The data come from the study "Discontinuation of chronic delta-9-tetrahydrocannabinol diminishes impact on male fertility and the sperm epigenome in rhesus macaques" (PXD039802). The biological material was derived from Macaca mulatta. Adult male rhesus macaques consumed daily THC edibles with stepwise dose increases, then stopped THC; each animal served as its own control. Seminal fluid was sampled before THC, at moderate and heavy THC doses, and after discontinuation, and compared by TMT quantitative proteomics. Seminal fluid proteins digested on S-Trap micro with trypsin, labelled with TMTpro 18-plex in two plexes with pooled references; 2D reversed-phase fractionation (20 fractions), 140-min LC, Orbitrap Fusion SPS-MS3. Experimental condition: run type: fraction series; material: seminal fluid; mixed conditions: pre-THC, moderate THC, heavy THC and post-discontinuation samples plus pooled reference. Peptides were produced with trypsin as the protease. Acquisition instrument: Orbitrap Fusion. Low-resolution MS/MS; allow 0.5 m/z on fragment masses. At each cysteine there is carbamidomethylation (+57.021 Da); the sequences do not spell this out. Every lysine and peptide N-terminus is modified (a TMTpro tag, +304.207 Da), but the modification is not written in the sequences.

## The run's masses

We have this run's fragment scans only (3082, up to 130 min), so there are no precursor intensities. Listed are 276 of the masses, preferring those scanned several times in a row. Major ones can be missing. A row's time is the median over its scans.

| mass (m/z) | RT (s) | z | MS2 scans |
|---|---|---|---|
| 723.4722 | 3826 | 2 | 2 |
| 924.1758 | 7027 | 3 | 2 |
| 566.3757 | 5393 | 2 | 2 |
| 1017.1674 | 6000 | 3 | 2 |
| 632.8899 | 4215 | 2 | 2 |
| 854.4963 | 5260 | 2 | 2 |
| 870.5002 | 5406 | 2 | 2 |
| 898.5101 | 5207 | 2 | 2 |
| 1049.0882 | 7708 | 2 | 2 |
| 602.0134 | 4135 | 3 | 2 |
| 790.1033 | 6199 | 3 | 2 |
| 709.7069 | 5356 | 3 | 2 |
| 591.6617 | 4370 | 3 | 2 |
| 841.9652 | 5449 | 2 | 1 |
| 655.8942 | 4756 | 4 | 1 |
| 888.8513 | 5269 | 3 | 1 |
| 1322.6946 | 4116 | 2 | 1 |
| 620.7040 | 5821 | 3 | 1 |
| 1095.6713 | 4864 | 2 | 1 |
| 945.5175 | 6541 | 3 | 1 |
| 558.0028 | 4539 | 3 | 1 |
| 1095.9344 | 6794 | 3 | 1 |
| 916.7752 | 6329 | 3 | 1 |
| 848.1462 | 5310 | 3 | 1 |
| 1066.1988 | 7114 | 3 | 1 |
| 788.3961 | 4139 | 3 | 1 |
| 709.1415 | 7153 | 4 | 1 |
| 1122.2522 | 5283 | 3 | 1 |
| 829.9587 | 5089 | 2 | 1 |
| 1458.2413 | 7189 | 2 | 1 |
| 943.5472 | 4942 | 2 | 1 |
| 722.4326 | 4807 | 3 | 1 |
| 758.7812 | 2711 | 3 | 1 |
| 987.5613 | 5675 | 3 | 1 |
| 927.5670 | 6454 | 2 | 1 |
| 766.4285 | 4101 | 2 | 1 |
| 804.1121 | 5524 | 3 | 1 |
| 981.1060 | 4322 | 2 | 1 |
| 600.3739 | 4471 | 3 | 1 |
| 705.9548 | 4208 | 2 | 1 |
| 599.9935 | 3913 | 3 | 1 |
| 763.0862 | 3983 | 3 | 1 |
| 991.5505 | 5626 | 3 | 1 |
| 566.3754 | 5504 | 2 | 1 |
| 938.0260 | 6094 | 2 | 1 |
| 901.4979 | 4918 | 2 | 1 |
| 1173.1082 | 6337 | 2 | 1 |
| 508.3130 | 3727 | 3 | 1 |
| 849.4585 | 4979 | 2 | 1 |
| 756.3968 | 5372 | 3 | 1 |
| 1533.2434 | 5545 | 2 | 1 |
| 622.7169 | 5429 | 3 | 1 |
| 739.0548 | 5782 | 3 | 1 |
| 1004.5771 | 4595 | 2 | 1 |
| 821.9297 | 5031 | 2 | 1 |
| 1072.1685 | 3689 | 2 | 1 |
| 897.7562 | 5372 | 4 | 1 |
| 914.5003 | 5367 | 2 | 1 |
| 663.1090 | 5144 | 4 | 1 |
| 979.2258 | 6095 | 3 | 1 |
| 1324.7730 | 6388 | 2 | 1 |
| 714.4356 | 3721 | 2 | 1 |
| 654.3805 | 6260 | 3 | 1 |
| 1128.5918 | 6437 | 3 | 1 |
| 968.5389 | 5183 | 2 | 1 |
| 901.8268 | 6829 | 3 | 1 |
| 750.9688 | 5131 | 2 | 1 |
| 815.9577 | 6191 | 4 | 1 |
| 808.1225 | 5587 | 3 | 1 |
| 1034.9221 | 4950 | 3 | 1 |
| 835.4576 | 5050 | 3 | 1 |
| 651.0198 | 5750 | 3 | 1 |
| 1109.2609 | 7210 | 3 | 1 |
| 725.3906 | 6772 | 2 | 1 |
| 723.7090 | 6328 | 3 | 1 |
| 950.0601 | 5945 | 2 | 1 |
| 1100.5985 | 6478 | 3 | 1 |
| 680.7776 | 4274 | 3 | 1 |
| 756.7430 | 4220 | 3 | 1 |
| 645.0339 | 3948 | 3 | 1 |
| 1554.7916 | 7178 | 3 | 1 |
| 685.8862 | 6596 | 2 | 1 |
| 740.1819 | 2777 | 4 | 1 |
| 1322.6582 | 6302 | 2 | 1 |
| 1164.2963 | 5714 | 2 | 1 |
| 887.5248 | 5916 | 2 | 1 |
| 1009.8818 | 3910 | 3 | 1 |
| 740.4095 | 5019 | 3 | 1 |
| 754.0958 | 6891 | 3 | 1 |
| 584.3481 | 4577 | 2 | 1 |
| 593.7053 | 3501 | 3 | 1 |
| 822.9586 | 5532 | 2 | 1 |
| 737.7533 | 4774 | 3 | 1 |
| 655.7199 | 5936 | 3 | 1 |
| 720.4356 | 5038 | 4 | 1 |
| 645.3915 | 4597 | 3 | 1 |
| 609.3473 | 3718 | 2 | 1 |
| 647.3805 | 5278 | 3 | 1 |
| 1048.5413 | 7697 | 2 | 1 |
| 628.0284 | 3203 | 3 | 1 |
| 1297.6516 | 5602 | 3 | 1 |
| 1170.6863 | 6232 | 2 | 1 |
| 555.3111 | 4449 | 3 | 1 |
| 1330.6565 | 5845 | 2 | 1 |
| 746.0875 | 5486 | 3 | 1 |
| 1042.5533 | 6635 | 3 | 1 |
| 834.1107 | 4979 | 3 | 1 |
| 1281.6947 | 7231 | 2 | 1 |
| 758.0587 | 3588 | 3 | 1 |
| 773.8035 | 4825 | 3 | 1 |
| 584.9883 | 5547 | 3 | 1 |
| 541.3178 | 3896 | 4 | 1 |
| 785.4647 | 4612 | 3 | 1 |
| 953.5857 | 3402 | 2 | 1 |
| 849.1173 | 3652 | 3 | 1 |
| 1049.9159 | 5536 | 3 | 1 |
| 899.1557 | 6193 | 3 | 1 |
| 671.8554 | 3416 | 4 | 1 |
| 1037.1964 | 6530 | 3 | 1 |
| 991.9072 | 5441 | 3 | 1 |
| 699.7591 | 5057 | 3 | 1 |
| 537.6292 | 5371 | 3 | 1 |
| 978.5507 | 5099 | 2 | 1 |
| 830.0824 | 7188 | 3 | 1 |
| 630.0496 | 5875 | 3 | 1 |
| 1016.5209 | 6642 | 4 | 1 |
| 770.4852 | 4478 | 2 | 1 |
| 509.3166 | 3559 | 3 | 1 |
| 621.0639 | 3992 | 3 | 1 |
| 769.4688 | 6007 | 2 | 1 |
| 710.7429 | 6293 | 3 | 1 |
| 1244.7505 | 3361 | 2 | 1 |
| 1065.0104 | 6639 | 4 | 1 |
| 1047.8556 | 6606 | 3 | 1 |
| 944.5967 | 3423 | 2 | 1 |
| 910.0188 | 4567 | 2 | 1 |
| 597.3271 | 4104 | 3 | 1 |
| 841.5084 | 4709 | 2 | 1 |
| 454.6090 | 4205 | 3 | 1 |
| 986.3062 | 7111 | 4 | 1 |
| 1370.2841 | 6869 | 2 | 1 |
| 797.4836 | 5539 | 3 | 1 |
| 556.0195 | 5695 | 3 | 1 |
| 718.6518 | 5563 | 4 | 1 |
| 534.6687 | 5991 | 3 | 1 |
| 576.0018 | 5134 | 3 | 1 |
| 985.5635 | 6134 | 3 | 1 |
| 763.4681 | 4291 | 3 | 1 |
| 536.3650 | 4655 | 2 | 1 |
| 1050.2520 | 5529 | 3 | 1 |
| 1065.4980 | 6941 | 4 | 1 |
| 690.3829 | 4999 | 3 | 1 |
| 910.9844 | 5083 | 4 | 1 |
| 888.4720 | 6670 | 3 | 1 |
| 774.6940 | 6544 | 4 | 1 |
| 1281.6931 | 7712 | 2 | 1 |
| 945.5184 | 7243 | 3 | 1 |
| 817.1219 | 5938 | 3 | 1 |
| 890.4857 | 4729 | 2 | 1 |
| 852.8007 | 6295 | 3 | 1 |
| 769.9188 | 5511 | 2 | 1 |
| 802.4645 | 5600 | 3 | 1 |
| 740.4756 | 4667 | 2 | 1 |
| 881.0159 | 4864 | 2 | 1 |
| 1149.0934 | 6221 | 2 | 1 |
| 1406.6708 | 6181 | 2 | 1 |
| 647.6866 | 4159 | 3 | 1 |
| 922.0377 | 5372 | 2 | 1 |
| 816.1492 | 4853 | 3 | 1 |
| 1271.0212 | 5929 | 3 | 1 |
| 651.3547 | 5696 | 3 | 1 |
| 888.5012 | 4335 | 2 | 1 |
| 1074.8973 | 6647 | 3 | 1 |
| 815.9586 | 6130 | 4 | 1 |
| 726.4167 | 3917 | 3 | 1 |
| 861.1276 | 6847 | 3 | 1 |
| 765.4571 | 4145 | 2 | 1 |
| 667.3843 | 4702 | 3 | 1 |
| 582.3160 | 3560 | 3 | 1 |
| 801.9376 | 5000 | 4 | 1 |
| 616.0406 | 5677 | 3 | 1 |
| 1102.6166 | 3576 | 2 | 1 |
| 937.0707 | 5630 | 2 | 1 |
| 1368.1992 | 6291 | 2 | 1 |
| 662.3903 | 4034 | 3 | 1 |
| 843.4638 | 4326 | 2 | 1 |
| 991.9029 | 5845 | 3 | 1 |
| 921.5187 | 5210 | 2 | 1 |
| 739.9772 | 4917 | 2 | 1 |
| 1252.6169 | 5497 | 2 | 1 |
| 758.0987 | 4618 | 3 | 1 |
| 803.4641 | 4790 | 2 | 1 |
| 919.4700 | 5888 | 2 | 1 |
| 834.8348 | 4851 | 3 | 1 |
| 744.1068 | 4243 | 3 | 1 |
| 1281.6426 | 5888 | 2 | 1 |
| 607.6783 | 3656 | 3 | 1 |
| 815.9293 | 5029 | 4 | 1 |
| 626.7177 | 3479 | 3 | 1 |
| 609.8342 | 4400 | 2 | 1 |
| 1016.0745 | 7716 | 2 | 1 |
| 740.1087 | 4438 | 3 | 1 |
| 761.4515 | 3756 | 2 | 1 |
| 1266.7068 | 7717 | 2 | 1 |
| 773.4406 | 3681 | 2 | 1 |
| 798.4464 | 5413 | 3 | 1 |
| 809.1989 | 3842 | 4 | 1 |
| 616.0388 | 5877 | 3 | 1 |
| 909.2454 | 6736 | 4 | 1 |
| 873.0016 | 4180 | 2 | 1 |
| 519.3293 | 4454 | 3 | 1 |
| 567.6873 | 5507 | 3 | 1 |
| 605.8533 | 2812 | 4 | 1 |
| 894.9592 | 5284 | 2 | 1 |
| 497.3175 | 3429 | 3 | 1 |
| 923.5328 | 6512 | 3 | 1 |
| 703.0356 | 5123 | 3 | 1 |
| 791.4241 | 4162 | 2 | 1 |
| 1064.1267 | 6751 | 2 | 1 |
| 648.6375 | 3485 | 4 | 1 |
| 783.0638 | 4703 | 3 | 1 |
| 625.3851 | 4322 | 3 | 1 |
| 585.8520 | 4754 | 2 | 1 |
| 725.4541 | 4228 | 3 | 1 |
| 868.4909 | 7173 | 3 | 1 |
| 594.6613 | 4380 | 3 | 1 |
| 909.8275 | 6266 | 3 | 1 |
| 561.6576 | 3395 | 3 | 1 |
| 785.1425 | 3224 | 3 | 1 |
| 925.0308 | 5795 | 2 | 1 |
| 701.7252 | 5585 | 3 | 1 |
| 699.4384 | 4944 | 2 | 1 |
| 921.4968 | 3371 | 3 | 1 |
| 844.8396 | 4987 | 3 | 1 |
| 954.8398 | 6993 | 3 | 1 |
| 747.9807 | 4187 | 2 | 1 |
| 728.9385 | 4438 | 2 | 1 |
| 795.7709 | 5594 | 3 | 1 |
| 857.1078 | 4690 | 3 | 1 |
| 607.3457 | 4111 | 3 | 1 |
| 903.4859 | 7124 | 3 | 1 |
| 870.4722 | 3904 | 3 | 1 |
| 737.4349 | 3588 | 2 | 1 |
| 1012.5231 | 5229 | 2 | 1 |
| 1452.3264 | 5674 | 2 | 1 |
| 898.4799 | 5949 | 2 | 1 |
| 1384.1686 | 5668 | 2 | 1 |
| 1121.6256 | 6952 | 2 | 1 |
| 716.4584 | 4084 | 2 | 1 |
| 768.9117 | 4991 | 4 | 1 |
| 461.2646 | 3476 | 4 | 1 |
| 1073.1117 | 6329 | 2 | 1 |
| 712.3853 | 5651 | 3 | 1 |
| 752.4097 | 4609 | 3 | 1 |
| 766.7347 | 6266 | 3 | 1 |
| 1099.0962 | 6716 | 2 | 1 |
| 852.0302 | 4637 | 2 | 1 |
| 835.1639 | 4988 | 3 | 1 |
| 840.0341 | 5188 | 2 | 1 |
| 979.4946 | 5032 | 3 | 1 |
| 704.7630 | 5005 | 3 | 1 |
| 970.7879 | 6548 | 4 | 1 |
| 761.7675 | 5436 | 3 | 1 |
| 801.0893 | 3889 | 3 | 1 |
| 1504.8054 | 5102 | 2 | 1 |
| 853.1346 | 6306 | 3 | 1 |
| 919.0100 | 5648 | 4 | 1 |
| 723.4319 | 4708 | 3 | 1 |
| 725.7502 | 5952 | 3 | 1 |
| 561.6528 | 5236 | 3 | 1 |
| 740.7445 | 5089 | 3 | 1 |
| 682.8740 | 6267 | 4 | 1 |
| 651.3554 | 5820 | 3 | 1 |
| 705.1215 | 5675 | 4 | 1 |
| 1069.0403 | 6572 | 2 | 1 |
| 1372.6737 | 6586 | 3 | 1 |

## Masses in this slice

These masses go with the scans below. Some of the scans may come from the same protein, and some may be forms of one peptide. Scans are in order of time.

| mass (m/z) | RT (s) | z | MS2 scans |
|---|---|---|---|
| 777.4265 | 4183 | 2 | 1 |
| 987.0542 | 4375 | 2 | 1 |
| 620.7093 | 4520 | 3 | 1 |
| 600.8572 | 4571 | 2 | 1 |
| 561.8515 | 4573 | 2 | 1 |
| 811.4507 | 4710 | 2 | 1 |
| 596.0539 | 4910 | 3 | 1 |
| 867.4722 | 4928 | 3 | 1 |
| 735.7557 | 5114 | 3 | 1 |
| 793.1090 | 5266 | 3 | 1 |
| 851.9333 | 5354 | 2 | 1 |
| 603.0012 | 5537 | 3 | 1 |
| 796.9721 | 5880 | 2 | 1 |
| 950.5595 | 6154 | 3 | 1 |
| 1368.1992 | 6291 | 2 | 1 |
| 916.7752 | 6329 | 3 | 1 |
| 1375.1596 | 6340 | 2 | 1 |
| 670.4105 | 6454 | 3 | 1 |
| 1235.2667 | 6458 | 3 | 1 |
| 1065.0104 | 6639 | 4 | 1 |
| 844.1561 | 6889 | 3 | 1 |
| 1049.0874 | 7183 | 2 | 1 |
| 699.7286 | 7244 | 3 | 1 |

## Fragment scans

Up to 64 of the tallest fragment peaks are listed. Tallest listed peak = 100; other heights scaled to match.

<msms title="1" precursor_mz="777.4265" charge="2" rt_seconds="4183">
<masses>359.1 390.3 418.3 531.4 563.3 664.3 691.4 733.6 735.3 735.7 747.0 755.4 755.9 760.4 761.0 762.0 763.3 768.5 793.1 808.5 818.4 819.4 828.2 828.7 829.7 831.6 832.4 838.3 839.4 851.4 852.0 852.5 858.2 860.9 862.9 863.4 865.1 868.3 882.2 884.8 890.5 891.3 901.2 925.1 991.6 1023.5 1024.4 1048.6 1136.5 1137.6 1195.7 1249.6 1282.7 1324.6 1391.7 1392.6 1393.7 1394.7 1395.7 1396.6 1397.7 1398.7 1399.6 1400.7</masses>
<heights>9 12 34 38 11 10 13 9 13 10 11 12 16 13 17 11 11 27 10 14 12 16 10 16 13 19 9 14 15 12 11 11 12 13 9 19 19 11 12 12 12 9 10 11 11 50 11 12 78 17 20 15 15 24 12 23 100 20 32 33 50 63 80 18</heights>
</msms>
Best match: LICQATGFSPR
Conf.: confident, 99%
Could also be: nothing close
Protein: Ig-like domain-containing protein (EGK_18625, G7MWV9)
Assignments: y_10 at 1136.5; y_9 at 1023.5; b_2 at 531.4; b_1 at 418.3; precursor-H2O^2 at 768.5; b_8 at 1195.7; y_8 at 863.4; y_10 isotope at 1137.6; b_4 at 819.4; b_9 at 1282.7; b_3 at 691.4; y_7 at 735.3; a_1 at 390.3; b_5 at 890.5; b_7 at 1048.6; y_5 at 563.3; y_9 isotope at 1024.4; b_6 at 991.6; y_6 at 664.3; y_3 at 359.1

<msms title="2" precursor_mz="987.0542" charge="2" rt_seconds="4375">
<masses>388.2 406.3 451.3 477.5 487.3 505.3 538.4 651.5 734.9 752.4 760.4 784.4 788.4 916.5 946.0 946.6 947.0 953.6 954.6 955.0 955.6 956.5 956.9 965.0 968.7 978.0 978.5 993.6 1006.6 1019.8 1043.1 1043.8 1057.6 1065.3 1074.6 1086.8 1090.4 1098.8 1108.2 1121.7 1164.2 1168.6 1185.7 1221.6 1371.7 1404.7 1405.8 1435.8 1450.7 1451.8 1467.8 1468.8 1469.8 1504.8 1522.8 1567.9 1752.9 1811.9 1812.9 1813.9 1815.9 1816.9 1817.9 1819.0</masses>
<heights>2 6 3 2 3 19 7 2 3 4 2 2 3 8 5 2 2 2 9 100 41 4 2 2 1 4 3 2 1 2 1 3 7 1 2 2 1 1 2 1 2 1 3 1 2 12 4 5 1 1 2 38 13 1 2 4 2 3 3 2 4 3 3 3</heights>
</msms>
Best match: TVPWQGTM(+15.99)TLSK
Conf.: confident, 99%
Could also be: nothing close
Protein: Cystatin-C (CST3, O19092)
Assignments: b_6-H2O at 955.6; y_10 at 1468.8; b_2 at 505.3; y_10 isotope at 1469.8; b_5 at 916.5; y_2 at 538.4; b_1 at 406.3; b_10 at 1435.8; y_11 at 1567.9; precursor-H2O^2 at 978.0; y_4 at 752.4; y_8 at 1185.7; y_10^2 at 734.9; y_1 at 451.3; b_4 at 788.4; b_2-H2O at 487.3; b_11 at 1522.8; y_3 at 651.5; a_2 at 477.5; y_9 at 1371.7; b_7 at 1074.6; b_8 at 1221.6

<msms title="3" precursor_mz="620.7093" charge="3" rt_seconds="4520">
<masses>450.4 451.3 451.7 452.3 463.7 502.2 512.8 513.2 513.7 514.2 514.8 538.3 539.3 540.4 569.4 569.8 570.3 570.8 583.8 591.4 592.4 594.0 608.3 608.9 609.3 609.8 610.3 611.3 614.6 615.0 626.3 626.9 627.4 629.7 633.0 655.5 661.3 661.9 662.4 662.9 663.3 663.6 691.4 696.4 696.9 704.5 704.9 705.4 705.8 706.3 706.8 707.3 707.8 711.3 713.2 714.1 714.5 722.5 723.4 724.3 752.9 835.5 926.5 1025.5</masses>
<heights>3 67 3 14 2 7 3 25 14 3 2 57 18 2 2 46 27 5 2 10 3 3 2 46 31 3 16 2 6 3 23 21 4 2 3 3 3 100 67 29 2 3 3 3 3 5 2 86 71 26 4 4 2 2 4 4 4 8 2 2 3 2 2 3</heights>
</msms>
Best match: YAATSQVLLASK
Conf.: confident, 99%
Could also be: nothing close
Protein: Ig-like domain-containing protein (EGK_18625, G7MWV9)
Assignments: b_11^2 at 705.4; b_10^2 at 662.4; y_1 at 451.3; y_2 at 538.3; b_8^2 at 569.8; y_3 at 609.3; b_7^2 at 513.2; b_9^2 or y_9^2 at 626.3; y_3-H2O at 591.4; y_4 at 722.5; y_4-H2O at 704.5; b_7 at 1025.5; y_4 isotope at 723.4; b_4 at 711.3; b_6 at 926.5

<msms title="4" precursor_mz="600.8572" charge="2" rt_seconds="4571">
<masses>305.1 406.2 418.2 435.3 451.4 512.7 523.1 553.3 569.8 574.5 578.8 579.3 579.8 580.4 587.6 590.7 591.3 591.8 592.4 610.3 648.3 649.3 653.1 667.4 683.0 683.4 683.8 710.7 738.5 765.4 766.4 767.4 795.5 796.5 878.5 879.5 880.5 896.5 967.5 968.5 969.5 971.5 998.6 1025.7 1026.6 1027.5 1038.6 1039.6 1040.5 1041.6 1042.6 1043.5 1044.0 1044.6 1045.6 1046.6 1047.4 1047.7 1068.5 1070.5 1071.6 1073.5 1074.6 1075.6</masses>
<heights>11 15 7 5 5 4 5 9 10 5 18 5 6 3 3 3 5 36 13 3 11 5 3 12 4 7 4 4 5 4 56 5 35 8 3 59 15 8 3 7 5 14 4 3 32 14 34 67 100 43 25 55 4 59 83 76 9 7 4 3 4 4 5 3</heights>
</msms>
Best match: TFGGVIFR
Conf.: confident, 99%
Could also be: nothing close
Protein: LY6/PLAUR domain containing 8 (LYPD8, F7HLJ9)
Assignments: b_6 at 879.5; b_5 at 766.4; precursor-H2O^2 at 591.8; y_7 at 795.5; b_7 at 1026.6; b_6 isotope at 880.5; b_1 at 406.2; b_7 isotope at 1027.5; b_4 at 667.4; y_2-NH3 at 305.1; y_6 at 648.3; b_2 at 553.3; y_7 isotope at 796.5; y_3-NH3 at 418.2; y_5 at 591.3; b_5 isotope at 767.4; y_3 at 435.3; b_3 at 610.3

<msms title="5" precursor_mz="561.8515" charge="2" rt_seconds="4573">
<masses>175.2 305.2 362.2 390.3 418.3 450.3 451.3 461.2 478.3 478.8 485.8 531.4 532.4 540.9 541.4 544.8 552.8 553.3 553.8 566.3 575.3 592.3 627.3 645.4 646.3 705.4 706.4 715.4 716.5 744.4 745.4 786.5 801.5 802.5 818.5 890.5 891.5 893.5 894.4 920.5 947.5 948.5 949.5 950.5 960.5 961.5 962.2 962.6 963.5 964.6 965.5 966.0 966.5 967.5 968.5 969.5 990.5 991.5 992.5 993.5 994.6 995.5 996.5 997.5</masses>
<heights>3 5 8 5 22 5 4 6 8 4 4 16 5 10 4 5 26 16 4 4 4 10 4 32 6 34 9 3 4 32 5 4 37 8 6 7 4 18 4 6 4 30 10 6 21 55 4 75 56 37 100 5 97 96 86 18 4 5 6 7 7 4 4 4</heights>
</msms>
Best match: LLNVGFR
Conf.: confident, 99%
Could also be: nothing close
Protein: Beta-1,4-galactosyltransferase (B4GALT1, F6WPI5)
Assignments: b_5 at 801.5; y_6 at 705.4; b_4 at 744.4; b_3 at 645.4; b_6 at 948.5; precursor-H2O^2 at 552.8; b_1 at 418.3; b_2 at 531.4; b_6 isotope at 949.5; y_5 at 592.3; y_6 isotope at 706.4; b_5 isotope at 802.5; y_3-NH3 at 362.2; y_4 at 478.3; a_6 at 920.5; y_4-NH3 at 461.2; b_3 isotope at 646.3; y_2-NH3 at 305.2; b_4 isotope at 745.4; a_1 at 390.3; b_2 isotope at 532.4; a_4 at 716.5; y_5-NH3 at 575.3; b_3-H2O at 627.3; y_1 at 175.2

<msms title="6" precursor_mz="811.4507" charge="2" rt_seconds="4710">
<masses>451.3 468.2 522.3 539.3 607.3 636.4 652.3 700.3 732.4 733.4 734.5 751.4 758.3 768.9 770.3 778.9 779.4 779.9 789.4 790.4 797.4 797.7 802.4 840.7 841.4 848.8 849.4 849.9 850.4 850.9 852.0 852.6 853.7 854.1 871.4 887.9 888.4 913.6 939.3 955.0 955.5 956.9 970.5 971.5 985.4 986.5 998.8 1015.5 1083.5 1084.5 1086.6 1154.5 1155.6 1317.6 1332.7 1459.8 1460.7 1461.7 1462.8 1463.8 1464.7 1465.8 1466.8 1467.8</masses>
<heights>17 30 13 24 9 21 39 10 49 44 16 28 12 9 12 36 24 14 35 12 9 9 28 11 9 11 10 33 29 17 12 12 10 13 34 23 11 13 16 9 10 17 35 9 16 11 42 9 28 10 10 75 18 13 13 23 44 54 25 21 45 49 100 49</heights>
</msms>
Best match: YALVTYATYPR
Conf.: confident, 99%
Could also be: nothing close
Protein: Complement C2 (C2, F6YJW2)
Assignments: y_10 at 1154.5; b_3 at 652.3; y_8 at 970.5; y_7 at 871.4; b_1 at 468.2; precursor-H2O^2 at 802.4; b_4 at 751.4; y_9 at 1083.5; b_2 at 539.3; y_10 isotope at 1155.6; b_9-H2O at 1332.7; b_5 at 852.6; y_6 at 770.3; b_7 at 1086.6; y_9 isotope at 1084.5; b_6 at 1015.5; y_5 at 607.3; y_8 isotope at 971.5

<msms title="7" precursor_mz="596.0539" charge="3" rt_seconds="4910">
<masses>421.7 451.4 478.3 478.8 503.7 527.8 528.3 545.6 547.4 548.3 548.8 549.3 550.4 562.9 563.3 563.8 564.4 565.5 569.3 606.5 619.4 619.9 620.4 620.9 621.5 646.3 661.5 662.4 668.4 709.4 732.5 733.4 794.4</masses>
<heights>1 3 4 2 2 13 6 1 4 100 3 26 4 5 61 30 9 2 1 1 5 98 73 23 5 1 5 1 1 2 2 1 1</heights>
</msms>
Best match: PVGGQVIVAIPK
Conf.: fairly confident, 90%
Could also be: nothing close
Protein: Beta-mannosidase (MANBA, A0A1D5QDB9)
Assignments: y_2 at 548.3; b_10^2 at 619.9; b_9^2 at 563.3; b_8^2 at 527.8; y_3 at 661.5; b_7^2 at 478.3; y_1 at 451.4; y_4 at 732.5; y_3 isotope at 662.4; y_4 isotope at 733.4

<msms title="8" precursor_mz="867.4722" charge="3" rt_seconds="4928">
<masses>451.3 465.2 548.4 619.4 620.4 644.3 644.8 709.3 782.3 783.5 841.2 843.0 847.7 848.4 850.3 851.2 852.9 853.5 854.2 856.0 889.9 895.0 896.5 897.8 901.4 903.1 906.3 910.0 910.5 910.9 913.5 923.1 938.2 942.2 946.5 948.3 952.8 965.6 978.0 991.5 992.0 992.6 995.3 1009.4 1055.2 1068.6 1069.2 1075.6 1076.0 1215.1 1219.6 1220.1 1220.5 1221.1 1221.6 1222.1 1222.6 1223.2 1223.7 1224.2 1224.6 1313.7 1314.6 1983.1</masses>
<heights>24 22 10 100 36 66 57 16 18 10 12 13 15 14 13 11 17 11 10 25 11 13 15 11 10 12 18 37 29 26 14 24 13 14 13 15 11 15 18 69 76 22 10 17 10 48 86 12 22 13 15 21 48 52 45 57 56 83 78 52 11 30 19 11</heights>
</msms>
Best match: CPFPLRPDNGFVNYPAK
Conf.: confident, 99%
Could also be: nothing close
Protein: Beta-2-glycoprotein 1 (APOH, F6UM69)
Assignments: y_3 at 619.4; b_14^2 at 992.0; b_8^2 at 644.3; y_16^2 at 1068.6; b_13^2 at 910.0; y_3 isotope at 620.4; y_9 at 1313.7; y_1 at 451.3; b_16^2 at 1076.0; b_1 at 465.2; y_9 isotope at 1314.6; y_4 at 782.3; b_12^2 at 852.9; b_3 at 709.3; y_5 at 896.5; y_14^2 at 946.5; y_12^2 at 841.2; y_13^2 at 897.8; y_4 isotope at 783.5

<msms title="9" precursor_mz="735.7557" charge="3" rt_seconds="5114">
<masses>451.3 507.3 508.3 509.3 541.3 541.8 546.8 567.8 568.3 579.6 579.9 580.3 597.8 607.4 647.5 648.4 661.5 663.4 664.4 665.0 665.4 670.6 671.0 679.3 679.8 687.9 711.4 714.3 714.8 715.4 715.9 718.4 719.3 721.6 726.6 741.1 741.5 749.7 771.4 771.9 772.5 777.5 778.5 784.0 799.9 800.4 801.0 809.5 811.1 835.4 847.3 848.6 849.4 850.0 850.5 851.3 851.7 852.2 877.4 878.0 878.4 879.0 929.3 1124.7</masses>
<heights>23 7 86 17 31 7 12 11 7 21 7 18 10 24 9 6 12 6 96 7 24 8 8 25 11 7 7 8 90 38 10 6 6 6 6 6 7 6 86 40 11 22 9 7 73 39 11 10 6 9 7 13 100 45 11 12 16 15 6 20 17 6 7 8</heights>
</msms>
Best match: RNDYLDIYAIGVGK
Conf.: confident, 99%
Could also be: nothing close
Protein: Complement C2 (C2, F6YJW2)
Assignments: b_12^2 at 849.4; y_4 at 664.4; b_9^2 at 714.8; y_2 at 508.3; b_10^2 at 771.4; b_11^2 at 799.9; b_6^2 at 541.3; b_8^2 at 679.3; y_3 at 607.4; y_1 at 451.3; y_5 at 777.5; b_13^2 at 878.0; y_2 isotope at 509.3; y_6 at 848.6; b_7^2 at 597.8; y_5 isotope at 778.5; b_4-H2O at 835.4; y_8 at 1124.7

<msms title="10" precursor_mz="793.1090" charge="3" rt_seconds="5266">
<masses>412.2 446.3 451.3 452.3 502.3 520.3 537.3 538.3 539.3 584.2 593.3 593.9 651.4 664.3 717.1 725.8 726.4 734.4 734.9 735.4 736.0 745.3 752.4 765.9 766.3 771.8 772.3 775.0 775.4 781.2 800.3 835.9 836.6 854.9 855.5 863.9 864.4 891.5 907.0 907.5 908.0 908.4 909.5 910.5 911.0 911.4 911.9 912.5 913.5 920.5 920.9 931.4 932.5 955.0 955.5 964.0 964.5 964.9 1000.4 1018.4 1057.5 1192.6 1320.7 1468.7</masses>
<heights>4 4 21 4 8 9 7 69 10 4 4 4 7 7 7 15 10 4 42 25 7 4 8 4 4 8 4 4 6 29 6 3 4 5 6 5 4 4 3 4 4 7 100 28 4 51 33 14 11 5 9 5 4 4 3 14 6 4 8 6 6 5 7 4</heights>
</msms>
Relative to scan 2, this peptide measures about 404.21 Da heavier. Recurring here: scan 2's y_1, y_2, y_3, y_4, y_10 and y_10^2. Moved by the same mass: scan 2's b_2 to 909.5 (b_5 here), b_4 to 1192.6 (b_7 here), b_5 to 1320.7 (b_8 here).
Best match: QIYTVPWQGTM(+15.99)TLSK
Conf.: confident, 99%
Could also be: nothing close
Protein: Cystatin-C (CST3, O19092)
Assignments: b_5 at 909.5; y_2 at 538.3; b_13-H2O^2 at 911.4; y_10^2 at 734.9; b_5 isotope at 910.5; y_1 at 451.3; y_10-H2O^2 at 725.8; b_14^2 or y_14-H2O^2 at 964.0; y_2 isotope at 539.3; b_13^2 at 920.9; y_2-H2O or y_7-H2O^2 at 520.3; y_4 at 752.4; y_6 at 1000.4; y_3 at 651.4; b_8 at 1320.7; y_7 at 1057.5; b_7 at 1192.6; b_12^2 at 863.9; b_12-H2O^2 at 854.9; y_1 isotope at 452.3; y_13-H2O^2 at 907.5; b_5-H2O at 891.5; y_8^2 at 593.3; b_14-H2O^2 at 955.0; y_10 at 1468.7

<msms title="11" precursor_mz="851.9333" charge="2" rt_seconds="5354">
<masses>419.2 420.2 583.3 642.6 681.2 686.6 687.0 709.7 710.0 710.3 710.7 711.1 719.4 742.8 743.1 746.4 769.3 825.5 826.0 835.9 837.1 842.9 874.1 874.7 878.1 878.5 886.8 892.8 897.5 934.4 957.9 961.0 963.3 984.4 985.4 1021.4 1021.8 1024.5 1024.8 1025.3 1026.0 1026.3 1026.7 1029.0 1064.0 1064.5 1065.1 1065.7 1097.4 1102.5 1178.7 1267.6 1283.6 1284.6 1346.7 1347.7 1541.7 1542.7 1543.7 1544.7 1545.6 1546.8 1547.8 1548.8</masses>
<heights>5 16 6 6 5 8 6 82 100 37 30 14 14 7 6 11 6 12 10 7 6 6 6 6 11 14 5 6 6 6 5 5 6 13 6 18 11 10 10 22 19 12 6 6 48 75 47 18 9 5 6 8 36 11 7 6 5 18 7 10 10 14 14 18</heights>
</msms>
Best match: DWLSQSVFTCR
Conf.: fairly confident, 90%
Could also be: nothing close
Protein: Ig-like domain-containing protein (EGK_18625, G7MWV9)
Assignments: y_10 at 1283.6; b_6 at 1021.4; b_1 at 420.2; b_3 at 719.4; y_8 at 984.4; y_10 isotope at 1284.6; y_9 at 1097.4; b_8 at 1267.6; y_8 isotope at 985.4; precursor-H2O^2 at 842.9; b_5 at 934.4; y_4 at 583.3; y_6 at 769.3; y_7 at 897.5; b_7-H2O at 1102.5; y_3-NH3 at 419.2

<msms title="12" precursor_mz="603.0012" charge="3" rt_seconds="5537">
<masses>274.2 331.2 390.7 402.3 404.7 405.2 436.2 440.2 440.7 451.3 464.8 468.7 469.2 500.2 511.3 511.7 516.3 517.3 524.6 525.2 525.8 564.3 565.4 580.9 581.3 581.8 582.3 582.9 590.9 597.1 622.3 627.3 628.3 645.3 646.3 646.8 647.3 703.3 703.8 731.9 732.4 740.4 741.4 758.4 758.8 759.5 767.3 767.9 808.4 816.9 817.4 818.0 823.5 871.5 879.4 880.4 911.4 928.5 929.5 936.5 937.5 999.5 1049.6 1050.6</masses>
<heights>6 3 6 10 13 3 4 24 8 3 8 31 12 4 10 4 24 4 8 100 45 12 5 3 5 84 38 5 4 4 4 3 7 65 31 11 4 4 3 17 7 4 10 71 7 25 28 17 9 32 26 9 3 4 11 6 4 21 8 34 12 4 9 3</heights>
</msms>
Best match: VCPFAGILENGAVR
Conf.: confident, 99%
Could also be: nothing close
Protein: Beta-2-glycoprotein 1 (APOH, F6UM69)
Assignments: b_7^2 at 525.2; b_8^2 at 581.8; y_7 at 758.4; y_6 at 645.3; b_6 at 936.5; b_13^2 at 816.9; b_6^2 at 468.7; b_12^2 at 767.3; y_5 at 516.3; b_5^2 at 440.2; y_9 at 928.5; b_11^2 at 731.9; b_4^2 at 404.7; b_6 isotope at 937.5; b_2 at 564.3; b_5 at 879.4; b_9^2 at 646.8; y_4 at 402.3; y_7-NH3 at 741.4; b_7 at 1049.6; b_4 at 808.4; y_9^2 at 464.8; y_9 isotope at 929.5; y_6-NH3 at 628.3; b_5 isotope at 880.4; y_2 at 274.2; b_2 isotope at 565.4; y_5 isotope at 517.3; y_10^2 at 500.2; y_8 at 871.5; y_7-H2O at 740.4; y_10 at 999.5; b_10^2 at 703.3; y_12^2 at 622.3; y_8^2 at 436.2; y_6-H2O at 627.3; b_7 isotope at 1050.6

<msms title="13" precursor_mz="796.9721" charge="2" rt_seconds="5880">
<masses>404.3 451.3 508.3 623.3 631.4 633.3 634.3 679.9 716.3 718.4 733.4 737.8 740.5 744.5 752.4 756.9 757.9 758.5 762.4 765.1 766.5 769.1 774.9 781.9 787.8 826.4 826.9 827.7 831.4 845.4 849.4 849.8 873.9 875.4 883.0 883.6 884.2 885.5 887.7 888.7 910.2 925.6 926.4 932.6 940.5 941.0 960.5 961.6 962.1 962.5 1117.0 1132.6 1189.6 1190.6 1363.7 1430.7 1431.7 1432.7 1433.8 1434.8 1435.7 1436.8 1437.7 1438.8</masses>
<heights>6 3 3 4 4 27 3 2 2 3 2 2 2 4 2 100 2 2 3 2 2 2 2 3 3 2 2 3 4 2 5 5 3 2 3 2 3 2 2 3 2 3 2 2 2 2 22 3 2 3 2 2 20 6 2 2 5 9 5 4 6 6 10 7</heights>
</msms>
Best match: VGGLSLEPFLTR
Conf.: confident, 99%
Could also be: nothing close
Protein: Monocyte differentiation antigen CD14 (EGK_16922, G7MUY7)
Assignments: y_5 at 633.3; b_7 at 960.5; y_11 at 1189.6; y_11 isotope at 1190.6; b_1 at 404.3; b_4 at 631.4; b_6 at 831.4; y_5 isotope at 634.3; b_5 at 718.4; b_7 isotope at 961.6; y_6 at 762.4

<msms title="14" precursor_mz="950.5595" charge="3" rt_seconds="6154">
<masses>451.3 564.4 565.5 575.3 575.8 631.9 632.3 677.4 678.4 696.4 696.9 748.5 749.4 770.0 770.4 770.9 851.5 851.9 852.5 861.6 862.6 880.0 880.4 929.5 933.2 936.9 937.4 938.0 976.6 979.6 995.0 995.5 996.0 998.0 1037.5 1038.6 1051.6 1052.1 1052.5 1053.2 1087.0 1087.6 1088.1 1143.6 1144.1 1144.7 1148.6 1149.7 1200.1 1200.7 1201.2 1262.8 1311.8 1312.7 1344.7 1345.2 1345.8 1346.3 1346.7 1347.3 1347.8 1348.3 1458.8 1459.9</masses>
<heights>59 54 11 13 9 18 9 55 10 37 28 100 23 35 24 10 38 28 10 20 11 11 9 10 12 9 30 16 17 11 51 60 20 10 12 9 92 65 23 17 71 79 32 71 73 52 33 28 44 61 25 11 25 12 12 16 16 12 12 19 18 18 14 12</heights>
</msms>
Best match: KNQGILEFYGDDIALLK
Conf.: confident, 99%
Could also be: nothing close
Protein: Complement C2 (C2, F6YJW2)
Assignments: y_4 at 748.5; b_13^2 at 1051.6; b_15^2 at 1144.1; b_14^2 at 1087.0; b_16^2 at 1200.7; b_12^2 at 995.5; y_1 at 451.3; y_3 at 677.4; y_2 at 564.4; b_7^2 at 696.4; b_8^2 at 770.0; y_8 at 1148.6; b_11^2 at 937.4; y_9 at 1311.8; y_4 isotope at 749.4; y_5 at 861.6; b_6^2 at 631.9; y_6 at 976.6; y_10 at 1458.8; b_5^2 or y_8^2 at 575.3; y_9 isotope at 1312.7; y_10 isotope at 1459.9; b_6 at 1262.8; y_2 isotope at 565.5; y_5 isotope at 862.6; b_3 at 979.6; b_10^2 at 880.0; y_3 isotope at 678.4

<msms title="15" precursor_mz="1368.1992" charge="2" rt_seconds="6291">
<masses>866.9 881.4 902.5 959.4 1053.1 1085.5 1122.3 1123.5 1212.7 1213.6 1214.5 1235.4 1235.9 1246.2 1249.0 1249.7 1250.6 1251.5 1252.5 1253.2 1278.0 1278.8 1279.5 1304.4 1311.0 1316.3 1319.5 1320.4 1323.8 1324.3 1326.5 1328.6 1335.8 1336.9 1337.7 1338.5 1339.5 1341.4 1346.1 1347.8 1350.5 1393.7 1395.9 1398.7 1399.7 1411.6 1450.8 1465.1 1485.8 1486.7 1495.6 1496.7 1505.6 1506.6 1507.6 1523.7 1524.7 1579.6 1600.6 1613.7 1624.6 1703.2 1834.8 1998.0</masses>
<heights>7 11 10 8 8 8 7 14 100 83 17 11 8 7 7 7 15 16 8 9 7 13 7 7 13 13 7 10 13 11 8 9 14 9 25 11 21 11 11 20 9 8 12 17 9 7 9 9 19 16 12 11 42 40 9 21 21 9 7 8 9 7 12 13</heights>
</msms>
Best match: FASEYGYQSWPSFSTLEK
Conf.: fairly confident, 90%
Could also be: nothing close
Protein: Beta-mannosidase (MANBA, A0A1D5QDB9)
Assignments: y_8 at 1212.7; y_8 isotope at 1213.6; b_10-H2O at 1505.6; b_10-H2O isotope at 1506.6; b_9 at 1337.7; b_10 isotope at 1524.7; b_10 at 1523.7; y_10 at 1485.8; y_9 at 1398.7; y_10 isotope at 1486.7; b_8 at 1250.6; b_9 isotope at 1338.5; y_5 at 881.4; b_5 at 902.5; y_9 isotope at 1399.7; y_11 at 1613.7; b_6 at 959.4; b_9-H2O at 1319.5

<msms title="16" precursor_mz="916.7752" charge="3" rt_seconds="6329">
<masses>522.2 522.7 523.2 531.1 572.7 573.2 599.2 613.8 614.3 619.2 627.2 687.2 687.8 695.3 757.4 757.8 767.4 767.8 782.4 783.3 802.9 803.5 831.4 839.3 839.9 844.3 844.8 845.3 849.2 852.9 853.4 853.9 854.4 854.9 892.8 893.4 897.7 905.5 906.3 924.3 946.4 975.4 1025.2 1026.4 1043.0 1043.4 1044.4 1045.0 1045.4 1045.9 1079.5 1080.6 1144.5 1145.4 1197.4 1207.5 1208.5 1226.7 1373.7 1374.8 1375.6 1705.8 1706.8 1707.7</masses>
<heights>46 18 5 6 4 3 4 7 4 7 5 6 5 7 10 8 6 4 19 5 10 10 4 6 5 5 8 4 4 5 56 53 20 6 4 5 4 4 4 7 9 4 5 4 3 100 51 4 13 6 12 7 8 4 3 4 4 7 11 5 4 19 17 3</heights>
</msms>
Best match: YNLSPSIFFCATPPDDGNLCR
Conf.: confident, 99%
Could also be: nothing close
Protein: Sorbitol dehydrogenase (SORD, F6XVN0)
Assignments: y_9 at 1043.4; b_12^2 at 853.4; y_9 isotope at 1044.4; y_9^2 at 522.2; b_4 at 782.4; b_12 at 1705.8; b_12 isotope at 1706.8; b_7 at 1079.5; b_9 at 1373.7; b_11^2 at 802.9; y_8 at 946.4; y_10 at 1144.5; b_8 at 1226.7; b_3 at 695.3; b_7 isotope at 1080.6; y_5 at 619.2; b_10^2 at 767.4; b_9 isotope at 1374.8; b_12-H2O^2 at 844.3; b_4 isotope at 783.3; y_7-H2O at 831.4; y_10 isotope at 1145.4; b_19^2 at 1207.5; y_7 at 849.2; b_13-H2O^2 at 892.8; y_10^2 at 572.7; y_11-H2O at 1197.4

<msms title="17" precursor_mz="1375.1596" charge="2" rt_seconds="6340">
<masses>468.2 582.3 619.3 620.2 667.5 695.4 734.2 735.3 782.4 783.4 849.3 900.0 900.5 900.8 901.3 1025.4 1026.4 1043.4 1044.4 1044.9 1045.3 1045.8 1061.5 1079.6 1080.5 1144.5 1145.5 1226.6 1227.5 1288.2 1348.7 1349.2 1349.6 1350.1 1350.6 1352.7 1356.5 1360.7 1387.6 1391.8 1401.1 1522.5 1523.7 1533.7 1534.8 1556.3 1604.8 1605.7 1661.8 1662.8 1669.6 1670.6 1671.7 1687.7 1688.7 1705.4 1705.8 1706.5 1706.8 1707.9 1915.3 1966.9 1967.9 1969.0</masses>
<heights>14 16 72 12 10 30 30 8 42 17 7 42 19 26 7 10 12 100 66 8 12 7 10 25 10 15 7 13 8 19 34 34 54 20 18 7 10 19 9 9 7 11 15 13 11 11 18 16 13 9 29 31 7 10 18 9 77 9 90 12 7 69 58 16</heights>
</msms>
Best match: YNLSPSIFFCATPPDDGNLCR with an M+1 precursor
Conf.: confident, 99%
Could also be: nothing close
Protein: Sorbitol dehydrogenase (SORD, F6XVN0)
Assignments: y_9 at 1043.4; b_12 at 1705.8; y_5 at 619.3; y_17 at 1966.9; y_9 isotope at 1044.4; y_17 isotope at 1967.9; b_4 at 782.4; y_14 isotope at 1670.6; b_3 at 695.4; y_6 at 734.2; y_14 at 1669.6; b_7 at 1079.6; b_11 at 1604.8; b_12-NH3 at 1688.7; b_4 isotope at 783.4; b_11 isotope at 1605.7; b_2 at 582.3; y_10 at 1144.5; b_1 at 468.2; b_8 at 1226.6; b_10 at 1533.7; y_9-NH3 at 1026.4; y_5 isotope at 620.2; y_13 at 1522.5; b_10 isotope at 1534.8; a_3 at 667.5; y_9-H2O at 1025.4; b_7-H2O at 1061.5; b_7 isotope at 1080.5; b_8 isotope at 1227.5; y_6 isotope at 735.3; y_7 at 849.3; y_10 isotope at 1145.5

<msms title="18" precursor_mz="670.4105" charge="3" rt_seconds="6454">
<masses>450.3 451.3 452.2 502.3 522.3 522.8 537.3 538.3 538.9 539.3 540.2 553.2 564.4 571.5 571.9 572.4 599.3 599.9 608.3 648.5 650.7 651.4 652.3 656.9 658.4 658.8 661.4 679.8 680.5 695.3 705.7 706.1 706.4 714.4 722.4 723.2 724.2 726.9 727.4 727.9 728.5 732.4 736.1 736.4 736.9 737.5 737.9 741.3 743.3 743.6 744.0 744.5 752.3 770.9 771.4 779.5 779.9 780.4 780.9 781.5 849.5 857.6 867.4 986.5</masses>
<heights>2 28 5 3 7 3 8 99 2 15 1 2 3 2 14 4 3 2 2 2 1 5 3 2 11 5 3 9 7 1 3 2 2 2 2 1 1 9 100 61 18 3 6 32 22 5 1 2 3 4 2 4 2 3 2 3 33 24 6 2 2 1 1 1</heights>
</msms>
Best match: VNLILEGVDTISK
Conf.: confident, 99%
Could also be: nothing close
Protein: Beta-mannosidase (MANBA, A0A1D5QDB9)
Assignments: b_11-H2O^2 or b_4-NH3 at 727.4; y_2 at 538.3; b_12^2 at 779.9; b_11^2 at 736.4; y_1 at 451.3; b_8^2 at 571.9; b_10^2 at 679.8; y_1 isotope at 452.2; y_3 at 651.4; y_5-H2O at 849.5

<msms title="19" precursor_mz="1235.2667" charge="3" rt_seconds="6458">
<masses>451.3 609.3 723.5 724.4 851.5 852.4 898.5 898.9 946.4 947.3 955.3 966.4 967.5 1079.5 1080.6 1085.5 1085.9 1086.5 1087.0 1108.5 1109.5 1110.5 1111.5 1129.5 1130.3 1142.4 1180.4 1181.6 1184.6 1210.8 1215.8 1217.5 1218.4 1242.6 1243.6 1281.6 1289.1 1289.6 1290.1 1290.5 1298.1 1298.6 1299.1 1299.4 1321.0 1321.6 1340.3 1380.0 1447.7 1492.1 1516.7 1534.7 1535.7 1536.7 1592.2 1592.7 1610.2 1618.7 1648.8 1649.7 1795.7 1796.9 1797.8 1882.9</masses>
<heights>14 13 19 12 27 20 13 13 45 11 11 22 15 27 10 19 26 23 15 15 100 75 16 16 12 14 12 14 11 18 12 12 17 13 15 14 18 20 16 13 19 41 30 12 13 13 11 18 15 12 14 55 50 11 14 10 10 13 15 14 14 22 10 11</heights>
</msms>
Best match: YTTFEYPNTINFSCNTGFYLN(+0.98)GANSAK
Conf.: leaning, 80%
Could also be: YTTFEYPNTINFSCNTGFYLNGAN(+0.98)SAK [doubtful, 15%]
Protein: Beta-2-glycoprotein 1 (APOH, F6UM69)
Assignments, taking the likeliest candidate: b_6 at 1109.5; b_6 isotope at 1110.5; b_10 at 1534.7; b_10 isotope at 1535.7; b_5 at 946.4; y_21^2 at 1298.6; y_6 at 851.5; y_8 or b_15^2 at 1079.5; y_17^2 at 1085.9; y_7 at 966.4; y_4 at 723.5; y_22^2 at 1380.0; y_21-H2O^2 at 1289.1; b_16^2 at 1129.5; y_7 isotope at 967.5; b_11 at 1648.8; y_18^2 at 1142.4; b_25^2 at 1592.2; b_11 isotope at 1649.7; y_1 at 451.3; b_12 at 1795.7; b_10-H2O at 1516.7; b_12^2 at 898.5; y_3 at 609.3; y_9 at 1242.6; y_15^2 at 955.3; b_5 isotope at 947.3; b_13 at 1882.9

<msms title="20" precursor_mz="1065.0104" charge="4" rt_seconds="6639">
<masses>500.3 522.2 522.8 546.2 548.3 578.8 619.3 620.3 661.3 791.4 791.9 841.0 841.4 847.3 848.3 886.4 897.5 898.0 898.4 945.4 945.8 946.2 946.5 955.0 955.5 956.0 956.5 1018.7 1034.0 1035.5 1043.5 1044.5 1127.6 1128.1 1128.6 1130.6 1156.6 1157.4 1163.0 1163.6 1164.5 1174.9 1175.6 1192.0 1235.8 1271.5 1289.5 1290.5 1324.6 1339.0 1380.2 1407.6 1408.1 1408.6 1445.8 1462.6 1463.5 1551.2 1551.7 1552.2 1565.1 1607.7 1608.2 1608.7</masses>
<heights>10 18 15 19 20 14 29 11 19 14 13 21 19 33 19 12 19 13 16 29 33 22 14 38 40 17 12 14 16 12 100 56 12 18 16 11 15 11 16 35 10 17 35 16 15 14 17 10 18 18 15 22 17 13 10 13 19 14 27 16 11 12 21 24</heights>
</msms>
Best match: GAWPSTLLSVQHVLDCANAGSCEGGNDLPVWDYAHR
Conf.: confident, 99%
Could also be: nothing close
Protein: Cathepsin Z (CTSZ, G7N4B3)
Assignments: y_8 at 1043.5; y_8 isotope at 1044.5; b_15^2 at 955.0; b_19^2 at 1163.6; y_6 at 847.3; b_3 at 619.3; b_13^2 at 841.0; b_28^2 at 1608.2; b_14^2 at 897.5; y_5 at 661.3; y_6 isotope at 848.3; y_4 at 546.2; b_18^2 at 1128.1; y_8^2 at 522.2; y_24^2 at 1339.0; y_21^2 at 1174.9; b_24^2 at 1408.1; y_23^2 at 1289.5; y_9 at 1156.6; b_23^2 at 1380.2; y_10 at 1271.5; b_12^2 at 791.4; b_27^2 at 1551.2; y_9^2 at 578.8; b_6-H2O at 886.4; b_8 at 1130.6; y_9 isotope at 1157.4; b_3 isotope at 620.3

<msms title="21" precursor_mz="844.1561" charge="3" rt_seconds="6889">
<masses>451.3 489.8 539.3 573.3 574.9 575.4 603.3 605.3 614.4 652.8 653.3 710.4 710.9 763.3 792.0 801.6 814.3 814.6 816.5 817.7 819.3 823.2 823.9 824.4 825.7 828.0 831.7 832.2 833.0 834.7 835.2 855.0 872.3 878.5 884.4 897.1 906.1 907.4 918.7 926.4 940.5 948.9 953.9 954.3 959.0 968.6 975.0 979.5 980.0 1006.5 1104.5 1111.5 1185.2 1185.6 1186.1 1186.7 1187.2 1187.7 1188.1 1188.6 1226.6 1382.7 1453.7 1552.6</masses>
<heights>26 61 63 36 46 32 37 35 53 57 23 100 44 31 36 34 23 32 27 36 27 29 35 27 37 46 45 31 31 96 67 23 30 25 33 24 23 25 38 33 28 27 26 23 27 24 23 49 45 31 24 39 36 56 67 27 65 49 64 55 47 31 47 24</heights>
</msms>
Best match: KQIVAGVN(+0.98)YFLDVELGR
Conf.: confident, 99%
Could also be: nothing close
Protein: Cystatin-C (CST3, O19092)
Assignments: b_8^2 at 710.4; b_4^2 at 539.3; b_3^2 at 489.8; b_7^2 at 652.8; b_12^2 at 979.5; y_13 at 1453.7; y_10 at 1226.6; b_5^2 at 574.9; y_9 at 1111.5; b_6^2 at 603.3; b_9^2 at 792.0; y_5 at 573.3; y_7 at 801.6; y_12 at 1382.7; y_15-H2O^2 at 824.4; y_14 at 1552.6

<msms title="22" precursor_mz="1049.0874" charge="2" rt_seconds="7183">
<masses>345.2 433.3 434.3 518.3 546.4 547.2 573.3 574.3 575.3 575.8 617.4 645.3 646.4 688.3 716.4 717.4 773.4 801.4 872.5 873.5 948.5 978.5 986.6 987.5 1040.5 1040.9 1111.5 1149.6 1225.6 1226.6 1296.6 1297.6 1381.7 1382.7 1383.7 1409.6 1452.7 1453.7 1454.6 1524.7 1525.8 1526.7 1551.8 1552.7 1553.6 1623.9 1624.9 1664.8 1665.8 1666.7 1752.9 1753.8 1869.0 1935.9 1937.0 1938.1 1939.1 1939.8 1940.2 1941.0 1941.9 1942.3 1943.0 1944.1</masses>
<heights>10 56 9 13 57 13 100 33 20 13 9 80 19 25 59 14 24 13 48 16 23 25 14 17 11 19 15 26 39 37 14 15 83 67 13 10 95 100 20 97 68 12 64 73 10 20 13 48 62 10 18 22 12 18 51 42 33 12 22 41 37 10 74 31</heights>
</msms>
Relative to scan 21, the neutral mass is about 433.29 Da lighter. Shared peaks include scan 21's y_5, y_7 and y_9.
Best match: QIVAGVNYFLDVELGR
Conf.: confident, 99%
Could also be: nothing close
Protein: Cystatin-C (CST3, O19092)
Assignments: y_13 isotope at 1453.7; y_5 at 573.3; b_11 at 1524.7; y_13 at 1452.7; y_12 at 1381.7; b_3 at 645.3; y_14 isotope at 1552.7; b_11 isotope at 1525.8; y_12 isotope at 1382.7; y_14 at 1551.8; y_15 isotope at 1665.8; b_4 at 716.4; b_2 at 546.4; b_1 at 433.3; y_15 at 1664.8; b_6 at 872.5; y_10 at 1225.6; y_10 isotope at 1226.6; y_5 isotope at 574.3; b_8 at 1149.6; y_6 at 688.3; b_5 at 773.4; y_8 at 948.5; b_13 isotope at 1753.8; b_12 at 1623.9; b_3 isotope at 646.4; b_13 at 1752.9; b_6 isotope at 873.5; y_9 at 1111.5; b_9 at 1296.6; b_4 isotope at 717.4; b_7 at 986.6; a_2 at 518.3; b_12 isotope at 1624.9; y_7 at 801.4; b_2 isotope at 547.2; y_3 at 345.2; b_1 isotope at 434.3; a_3 at 617.4

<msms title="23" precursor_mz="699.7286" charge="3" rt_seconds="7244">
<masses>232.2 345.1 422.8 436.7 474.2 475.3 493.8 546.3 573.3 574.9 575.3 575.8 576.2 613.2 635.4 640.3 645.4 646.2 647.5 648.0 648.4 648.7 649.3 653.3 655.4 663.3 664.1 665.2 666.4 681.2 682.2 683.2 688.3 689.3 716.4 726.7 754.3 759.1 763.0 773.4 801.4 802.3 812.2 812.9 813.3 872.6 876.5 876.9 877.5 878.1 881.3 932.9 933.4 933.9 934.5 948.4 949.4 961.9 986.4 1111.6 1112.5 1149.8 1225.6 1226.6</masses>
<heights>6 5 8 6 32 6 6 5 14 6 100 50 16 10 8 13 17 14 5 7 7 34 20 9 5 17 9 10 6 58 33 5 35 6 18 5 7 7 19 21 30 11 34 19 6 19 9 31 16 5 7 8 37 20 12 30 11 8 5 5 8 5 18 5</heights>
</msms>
The same neutral mass as scan 22, in a different charge state. Shared peaks include that scan's b_8, y_3, y_5, y_6, y_7, y_8, y_9 and y_10.
Best match: QIVAGVNYFLDVELGR
Conf.: confident, 99%
Could also be: nothing close
Protein: Cystatin-C (CST3, O19092)
Assignments: b_8^2 at 575.3; b_14^2 at 933.4; y_6 at 688.3; b_9^2 at 648.7; b_12^2 at 812.2; y_4 at 474.2; b_13^2 at 876.9; y_7 at 801.4; y_8 at 948.4; b_5 at 773.4; b_6 at 872.6; b_11^2 at 763.0; y_10 at 1225.6; b_4 at 716.4; b_3 at 645.4; y_11^2 at 663.3; y_5 at 573.3; b_9-H2O^2 or b_9-NH3^2 at 640.3; y_8 isotope at 949.4; y_7 isotope at 802.3; y_10^2 at 613.2; b_15^2 at 961.9; y_4 isotope at 475.3; y_2 at 232.2; y_6 isotope at 689.3; b_8 at 1149.8; b_2 at 546.3; y_3 at 345.1; b_7 at 986.4; y_13^2 at 726.7; y_9 at 1111.6; y_10 isotope at 1226.6

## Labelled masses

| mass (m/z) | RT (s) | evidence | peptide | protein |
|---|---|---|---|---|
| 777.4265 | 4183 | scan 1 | LICQATGFSPR | Ig-like domain-containing protein (G7MWV9) |
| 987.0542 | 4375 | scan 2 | TVPWQGTM(+15.99)TLSK | CST3 |
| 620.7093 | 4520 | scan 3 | YAATSQVLLASK | Ig-like domain-containing protein (G7MWV9) |
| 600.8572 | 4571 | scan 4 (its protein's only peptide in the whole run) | TFGGVIFR | LYPD8 (rests on one peptide) |
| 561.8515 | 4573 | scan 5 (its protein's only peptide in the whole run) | LLNVGFR | B4GALT1 (rests on one peptide) |
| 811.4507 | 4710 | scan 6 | YALVTYATYPR | Complement C2 (F6YJW2) |
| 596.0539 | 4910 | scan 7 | PVGGQVIVAIPK | MANBA |
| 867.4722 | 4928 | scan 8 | CPFPLRPDNGFVNYPAK | APOH |
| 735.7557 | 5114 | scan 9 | RNDYLDIYAIGVGK | Complement C2 (F6YJW2) |
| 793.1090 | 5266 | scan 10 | QIYTVPWQGTM(+15.99)TLSK | CST3 |
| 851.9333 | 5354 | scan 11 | DWLSQSVFTCR | Ig-like domain-containing protein (G7MWV9) |
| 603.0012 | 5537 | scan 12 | VCPFAGILENGAVR | APOH |
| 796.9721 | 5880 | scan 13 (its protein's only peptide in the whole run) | VGGLSLEPFLTR | Monocyte differentiation antigen CD14 (G7MUY7) (rests on one peptide) |
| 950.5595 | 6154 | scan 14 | KNQGILEFYGDDIALLK | Complement C2 (F6YJW2) |
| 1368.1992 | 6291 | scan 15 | FASEYGYQSWPSFSTLEK | MANBA |
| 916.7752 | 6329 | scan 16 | YNLSPSIFFCATPPDDGNLCR | SORD |
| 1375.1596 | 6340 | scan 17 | YNLSPSIFFCATPPDDGNLCR with an M+1 precursor | SORD |
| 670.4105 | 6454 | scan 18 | VNLILEGVDTISK | MANBA |
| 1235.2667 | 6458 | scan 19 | YTTFEYPNTINFSCNTGFYLN(+0.98)GANSAK (site uncertain) | APOH |
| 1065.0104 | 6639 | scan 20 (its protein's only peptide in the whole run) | GAWPSTLLSVQHVLDCANAGSCEGGNDLPVWDYAHR | CTSZ (rests on one peptide) |
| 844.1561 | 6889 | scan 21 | KQIVAGVN(+0.98)YFLDVELGR | CST3 |
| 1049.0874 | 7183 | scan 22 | QIVAGVNYFLDVELGR | CST3 |
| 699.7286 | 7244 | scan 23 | QIVAGVNYFLDVELGR | CST3 |

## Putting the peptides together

- Scans 1, 3 and 11: 3 peptides of Ig-like domain-containing protein (EGK_18625, G7MWV9). These scans cover residues 212-223, 279-289 and 335-345 of its 600 residues.
- Scans 2, 10, 21, 22 and 23: 4 peptides of Cystatin-C (CST3, O19092). These scans cover residues 80-96 and 126-140 of its 146 residues.
- Scans 6, 9 and 14: 3 peptides of Complement C2 (C2, F6YJW2). These scans cover residues 249-262, 397-413 and 811-821 of its 1265 residues.
- Scans 7, 15 and 18: 3 peptides of Beta-mannosidase (MANBA, A0A1D5QDB9). These scans cover residues 96-108, 246-257 and 551-568 of its 919 residues.
- Scans 8, 12 and 19: 3 peptides of Beta-2-glycoprotein 1 (APOH, F6UM69). These scans cover residues 110-150 and 231-247 of its 371 residues.